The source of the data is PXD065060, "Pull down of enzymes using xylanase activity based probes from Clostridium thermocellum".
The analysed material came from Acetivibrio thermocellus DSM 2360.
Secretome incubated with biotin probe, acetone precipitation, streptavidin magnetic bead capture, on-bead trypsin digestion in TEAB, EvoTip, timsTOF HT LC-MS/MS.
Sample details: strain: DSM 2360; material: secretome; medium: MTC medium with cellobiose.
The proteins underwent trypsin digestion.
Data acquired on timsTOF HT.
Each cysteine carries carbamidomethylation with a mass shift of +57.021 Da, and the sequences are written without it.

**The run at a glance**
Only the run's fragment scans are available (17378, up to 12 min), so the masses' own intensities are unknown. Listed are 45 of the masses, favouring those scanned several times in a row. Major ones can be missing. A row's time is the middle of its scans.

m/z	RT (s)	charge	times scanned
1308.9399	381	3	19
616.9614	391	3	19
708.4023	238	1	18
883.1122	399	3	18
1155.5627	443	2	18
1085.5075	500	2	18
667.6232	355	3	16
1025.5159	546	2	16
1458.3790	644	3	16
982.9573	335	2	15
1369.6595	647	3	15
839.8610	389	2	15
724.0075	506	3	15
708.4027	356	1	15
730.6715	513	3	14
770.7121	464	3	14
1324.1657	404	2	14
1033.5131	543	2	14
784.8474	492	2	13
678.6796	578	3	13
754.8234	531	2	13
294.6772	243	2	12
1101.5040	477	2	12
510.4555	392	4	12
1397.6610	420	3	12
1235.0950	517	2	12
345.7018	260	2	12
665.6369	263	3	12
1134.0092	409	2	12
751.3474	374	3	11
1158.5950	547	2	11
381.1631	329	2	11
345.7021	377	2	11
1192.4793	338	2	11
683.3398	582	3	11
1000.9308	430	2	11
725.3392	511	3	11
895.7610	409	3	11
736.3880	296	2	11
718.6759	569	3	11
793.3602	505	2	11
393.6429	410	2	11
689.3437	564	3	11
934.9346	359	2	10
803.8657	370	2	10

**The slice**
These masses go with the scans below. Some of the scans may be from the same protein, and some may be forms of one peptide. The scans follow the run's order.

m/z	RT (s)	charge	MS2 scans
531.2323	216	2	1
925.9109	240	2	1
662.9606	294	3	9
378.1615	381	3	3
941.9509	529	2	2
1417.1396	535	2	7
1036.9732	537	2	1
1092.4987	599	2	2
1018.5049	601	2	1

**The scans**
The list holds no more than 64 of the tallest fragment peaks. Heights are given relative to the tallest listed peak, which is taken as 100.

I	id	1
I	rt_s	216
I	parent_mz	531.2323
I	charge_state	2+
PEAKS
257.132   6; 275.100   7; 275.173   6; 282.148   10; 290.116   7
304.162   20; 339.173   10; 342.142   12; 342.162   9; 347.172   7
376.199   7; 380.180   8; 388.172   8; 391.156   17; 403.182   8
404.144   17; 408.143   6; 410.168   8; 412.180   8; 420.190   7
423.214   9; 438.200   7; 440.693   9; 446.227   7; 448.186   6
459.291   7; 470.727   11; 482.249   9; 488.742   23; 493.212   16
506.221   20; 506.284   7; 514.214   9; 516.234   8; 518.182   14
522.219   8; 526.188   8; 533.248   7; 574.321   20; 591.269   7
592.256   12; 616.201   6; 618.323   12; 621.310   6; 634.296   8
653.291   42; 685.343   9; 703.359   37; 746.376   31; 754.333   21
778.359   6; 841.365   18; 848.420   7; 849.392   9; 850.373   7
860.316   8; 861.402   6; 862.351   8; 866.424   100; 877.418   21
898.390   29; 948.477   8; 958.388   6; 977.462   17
Peak assignments:
304.162: y2 +ER
506.221: y4 +SD
653.291: y5 +F
754.333: y6 +T
841.365: y7 +S
898.390: y8 +G
412.180: y7-H2O^2+
440.693: y8-H2O^2+
290.116: b3-H2O
391.156: b4-H2O
522.219: p-H2O^2+
Proposed sequence: YGSTFSDER - almost certain

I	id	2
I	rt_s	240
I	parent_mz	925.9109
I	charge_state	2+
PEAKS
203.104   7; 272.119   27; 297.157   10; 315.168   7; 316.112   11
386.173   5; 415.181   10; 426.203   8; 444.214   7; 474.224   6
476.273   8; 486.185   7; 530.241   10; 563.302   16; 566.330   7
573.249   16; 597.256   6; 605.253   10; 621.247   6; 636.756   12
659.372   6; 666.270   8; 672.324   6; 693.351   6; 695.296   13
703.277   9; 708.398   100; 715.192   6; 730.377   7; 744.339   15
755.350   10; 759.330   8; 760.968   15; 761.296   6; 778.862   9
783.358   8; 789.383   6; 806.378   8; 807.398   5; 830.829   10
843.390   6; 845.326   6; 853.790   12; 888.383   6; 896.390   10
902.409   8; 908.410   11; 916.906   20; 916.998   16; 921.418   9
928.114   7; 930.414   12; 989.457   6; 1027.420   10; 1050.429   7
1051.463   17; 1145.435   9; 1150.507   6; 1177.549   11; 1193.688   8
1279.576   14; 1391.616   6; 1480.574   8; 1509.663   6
Peak assignments:
476.273: y4
563.302: y5 +S
806.378: y8 +GGE
921.418: y9 +D
444.214: b5
573.249: b6 +E
930.414: b9 +EVE
695.296: y13-H2O^2+
426.203: b5-H2O
783.358: b8-H2O
1027.420: b10-H2O
902.409: a9
916.906: p-H2O^2+
Proposed sequence: EAAATEEVEDGGESTEVK - highly likely

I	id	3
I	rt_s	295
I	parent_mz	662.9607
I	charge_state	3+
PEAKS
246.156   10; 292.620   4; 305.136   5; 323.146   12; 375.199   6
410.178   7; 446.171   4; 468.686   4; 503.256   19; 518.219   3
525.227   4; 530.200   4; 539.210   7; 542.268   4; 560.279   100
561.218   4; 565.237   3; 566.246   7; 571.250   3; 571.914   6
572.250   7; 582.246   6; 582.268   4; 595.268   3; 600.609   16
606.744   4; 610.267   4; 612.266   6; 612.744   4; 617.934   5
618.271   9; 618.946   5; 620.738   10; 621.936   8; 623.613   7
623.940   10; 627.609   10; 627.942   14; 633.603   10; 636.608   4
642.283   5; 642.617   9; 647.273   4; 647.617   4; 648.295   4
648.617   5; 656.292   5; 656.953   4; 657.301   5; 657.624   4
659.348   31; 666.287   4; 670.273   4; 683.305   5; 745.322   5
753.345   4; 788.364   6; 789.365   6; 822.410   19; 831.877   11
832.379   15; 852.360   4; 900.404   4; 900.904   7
Peak assignments: -
Proposed sequence: no peptide assigned

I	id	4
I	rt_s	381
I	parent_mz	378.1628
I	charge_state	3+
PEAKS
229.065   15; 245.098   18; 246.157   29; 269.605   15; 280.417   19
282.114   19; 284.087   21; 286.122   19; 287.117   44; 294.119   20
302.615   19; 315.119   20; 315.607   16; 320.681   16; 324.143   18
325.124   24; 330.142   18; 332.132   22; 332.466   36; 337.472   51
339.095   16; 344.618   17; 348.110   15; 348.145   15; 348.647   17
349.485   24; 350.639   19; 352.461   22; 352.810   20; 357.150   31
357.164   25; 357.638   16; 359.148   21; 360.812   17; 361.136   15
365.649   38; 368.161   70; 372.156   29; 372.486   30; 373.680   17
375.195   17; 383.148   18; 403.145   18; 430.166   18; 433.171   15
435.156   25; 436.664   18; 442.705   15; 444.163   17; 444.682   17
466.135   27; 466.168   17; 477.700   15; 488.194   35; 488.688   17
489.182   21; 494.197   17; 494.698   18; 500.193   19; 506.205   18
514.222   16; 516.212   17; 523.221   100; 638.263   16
Peak assignments: -
Proposed sequence: unknown

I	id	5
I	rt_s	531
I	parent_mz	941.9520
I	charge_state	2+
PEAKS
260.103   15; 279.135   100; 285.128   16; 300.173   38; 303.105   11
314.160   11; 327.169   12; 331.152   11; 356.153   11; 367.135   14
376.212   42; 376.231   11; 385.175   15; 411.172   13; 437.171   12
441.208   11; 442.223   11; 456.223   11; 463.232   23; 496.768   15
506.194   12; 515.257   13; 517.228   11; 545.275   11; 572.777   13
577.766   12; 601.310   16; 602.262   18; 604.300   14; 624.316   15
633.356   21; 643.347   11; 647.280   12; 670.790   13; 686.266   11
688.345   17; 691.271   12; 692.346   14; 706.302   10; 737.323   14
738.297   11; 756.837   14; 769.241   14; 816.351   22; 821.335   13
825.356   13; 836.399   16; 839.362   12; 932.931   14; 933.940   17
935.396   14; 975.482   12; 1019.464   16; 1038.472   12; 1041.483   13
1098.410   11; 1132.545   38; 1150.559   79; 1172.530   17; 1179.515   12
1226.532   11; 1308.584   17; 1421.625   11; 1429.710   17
Peak assignments:
601.310: y5
688.345: y6 +S
300.173: b2 +WL
463.232: b3 +Y
932.931: p-H2O^2+
Proposed sequence: WLYIGGNNYNSPDELK - highly likely

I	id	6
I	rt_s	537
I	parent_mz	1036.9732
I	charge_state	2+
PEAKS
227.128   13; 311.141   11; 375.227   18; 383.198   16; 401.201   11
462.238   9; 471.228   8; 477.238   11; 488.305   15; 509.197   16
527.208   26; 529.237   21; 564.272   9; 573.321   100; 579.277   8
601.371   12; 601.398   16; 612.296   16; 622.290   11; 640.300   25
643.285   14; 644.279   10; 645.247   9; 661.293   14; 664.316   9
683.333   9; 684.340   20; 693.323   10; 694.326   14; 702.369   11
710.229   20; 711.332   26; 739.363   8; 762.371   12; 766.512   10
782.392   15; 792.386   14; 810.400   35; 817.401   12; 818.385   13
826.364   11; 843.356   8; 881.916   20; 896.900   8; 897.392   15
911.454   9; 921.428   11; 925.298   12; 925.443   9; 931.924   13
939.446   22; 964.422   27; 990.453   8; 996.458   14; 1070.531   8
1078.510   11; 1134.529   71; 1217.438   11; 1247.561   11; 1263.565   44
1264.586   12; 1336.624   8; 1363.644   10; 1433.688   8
Peak assignments:
573.321: y5
702.369: y6 +E
817.401: y7 +D
1247.561: y11
881.916: y16^2+
311.141: b2 +FY
527.208: b4 +SE
640.300: b5 +L
711.332: b6 +A
826.364: b7 +D
509.197: b4-H2O
622.290: b5-H2O
693.323: b6-H2O
401.201: internal SELA
Proposed sequence: FYSELADEGLMDEPSLEK - about even

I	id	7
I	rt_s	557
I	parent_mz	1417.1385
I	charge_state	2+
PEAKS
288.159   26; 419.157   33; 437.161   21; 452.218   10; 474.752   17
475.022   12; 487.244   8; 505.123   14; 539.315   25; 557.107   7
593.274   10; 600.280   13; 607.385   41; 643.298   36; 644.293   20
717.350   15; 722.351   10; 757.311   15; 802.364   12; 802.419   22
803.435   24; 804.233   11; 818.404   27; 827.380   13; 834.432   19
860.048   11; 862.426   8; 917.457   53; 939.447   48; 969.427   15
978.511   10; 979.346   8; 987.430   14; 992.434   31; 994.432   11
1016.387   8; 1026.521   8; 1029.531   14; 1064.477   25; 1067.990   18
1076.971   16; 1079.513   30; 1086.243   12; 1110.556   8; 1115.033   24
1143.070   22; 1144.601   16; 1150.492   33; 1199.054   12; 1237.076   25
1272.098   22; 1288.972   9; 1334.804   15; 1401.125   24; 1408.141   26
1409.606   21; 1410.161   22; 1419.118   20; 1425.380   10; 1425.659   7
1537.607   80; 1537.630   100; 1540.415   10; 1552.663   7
Peak assignments: -
Proposed sequence: unassigned

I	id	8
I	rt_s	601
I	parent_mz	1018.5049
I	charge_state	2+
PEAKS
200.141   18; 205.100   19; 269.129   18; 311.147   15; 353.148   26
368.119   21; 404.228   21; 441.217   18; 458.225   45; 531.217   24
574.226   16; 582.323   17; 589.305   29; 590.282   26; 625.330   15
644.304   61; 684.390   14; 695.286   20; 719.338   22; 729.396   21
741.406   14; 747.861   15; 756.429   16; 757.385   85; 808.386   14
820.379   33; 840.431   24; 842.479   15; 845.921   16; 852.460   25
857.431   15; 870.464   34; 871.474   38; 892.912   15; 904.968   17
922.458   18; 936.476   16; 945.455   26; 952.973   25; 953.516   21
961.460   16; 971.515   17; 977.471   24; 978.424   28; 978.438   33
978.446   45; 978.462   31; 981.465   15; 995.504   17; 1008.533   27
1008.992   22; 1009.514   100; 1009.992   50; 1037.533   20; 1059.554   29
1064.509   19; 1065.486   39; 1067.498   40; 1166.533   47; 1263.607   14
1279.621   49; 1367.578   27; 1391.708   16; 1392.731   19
Peak assignments:
404.228: y3 +AWK
590.282: y5 +AN[Deamidated]
719.338: y6 +E
820.379: y7 +T
978.446: y9 +GT
1065.486: y10 +S
1166.533: y11 +T
1279.621: y12 +L
458.225: b4
644.304: b5 +W
757.385: b6 +L
870.464: b7 +L
971.515: b8 +T
952.973: y17-H2O^2+
852.460: b7-H2O
953.516: b8-H2O
729.396: a6
842.479: a7
1009.514: p-H2O^2+
1009.992: p-NH3^2+
531.217: internal N[Deamidated]TQW
Proposed sequence: IN[Deamidated]TQWLLTSGTTEAN[Deamidated]AWK - more likely than not; or INTQ[Deamidated]WLLTSGTTEAN[Deamidated]AWK - less likely
These differ only in where the modification sits.

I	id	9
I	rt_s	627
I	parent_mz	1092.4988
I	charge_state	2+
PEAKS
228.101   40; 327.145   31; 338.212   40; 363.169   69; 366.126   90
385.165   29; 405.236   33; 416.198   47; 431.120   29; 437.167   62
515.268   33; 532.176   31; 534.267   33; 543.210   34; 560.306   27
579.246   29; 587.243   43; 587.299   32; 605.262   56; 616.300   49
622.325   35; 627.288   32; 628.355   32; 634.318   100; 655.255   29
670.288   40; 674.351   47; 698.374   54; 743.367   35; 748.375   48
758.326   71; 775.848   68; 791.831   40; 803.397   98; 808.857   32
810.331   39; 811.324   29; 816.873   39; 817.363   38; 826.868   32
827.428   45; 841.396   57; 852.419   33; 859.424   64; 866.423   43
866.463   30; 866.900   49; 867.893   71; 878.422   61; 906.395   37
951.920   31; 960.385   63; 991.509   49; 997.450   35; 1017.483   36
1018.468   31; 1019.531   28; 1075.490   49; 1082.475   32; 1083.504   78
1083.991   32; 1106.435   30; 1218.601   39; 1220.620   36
Peak assignments:
634.318: y5
366.126: b3 +YDS
437.167: b4 +A
605.262: b6 +PA
515.268: y4-H2O
616.300: y5-H2O
859.424: y7-H2O
816.873: y16-H2O^2+
817.363: y16-NH3^2+
587.243: b6-H2O
1083.504: p-H2O^2+
1083.991: p-NH3^2+
Proposed sequence: YDSAPATDGSGTALGWTEAWK - less likely

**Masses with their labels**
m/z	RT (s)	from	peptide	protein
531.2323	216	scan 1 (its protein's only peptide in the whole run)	YGSTFSDER	Uncharacterized protein (A3DJ76) (rests on one peptide)
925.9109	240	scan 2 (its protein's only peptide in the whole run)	EAAATEEVEDGGESTEVK	YtxH domain-containing protein (A3DBI8) (rests on one peptide)
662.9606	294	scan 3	unassigned	-
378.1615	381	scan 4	unassigned	-
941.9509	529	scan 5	WLYIGGNNYNSPDELK	celC
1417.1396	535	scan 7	unassigned	-
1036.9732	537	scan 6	FYSELADEGLMDEPSLEK (only a guess)	-
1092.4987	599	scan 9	YDSAPATDGSGTALGWTEAWK (only a guess)	-
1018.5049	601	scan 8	IN[Deamidated]TQWLLTSGTTEAN[Deamidated]AWK (site uncertain)	Streptavidin (P22629) of Streptomyces avidinii, a contaminant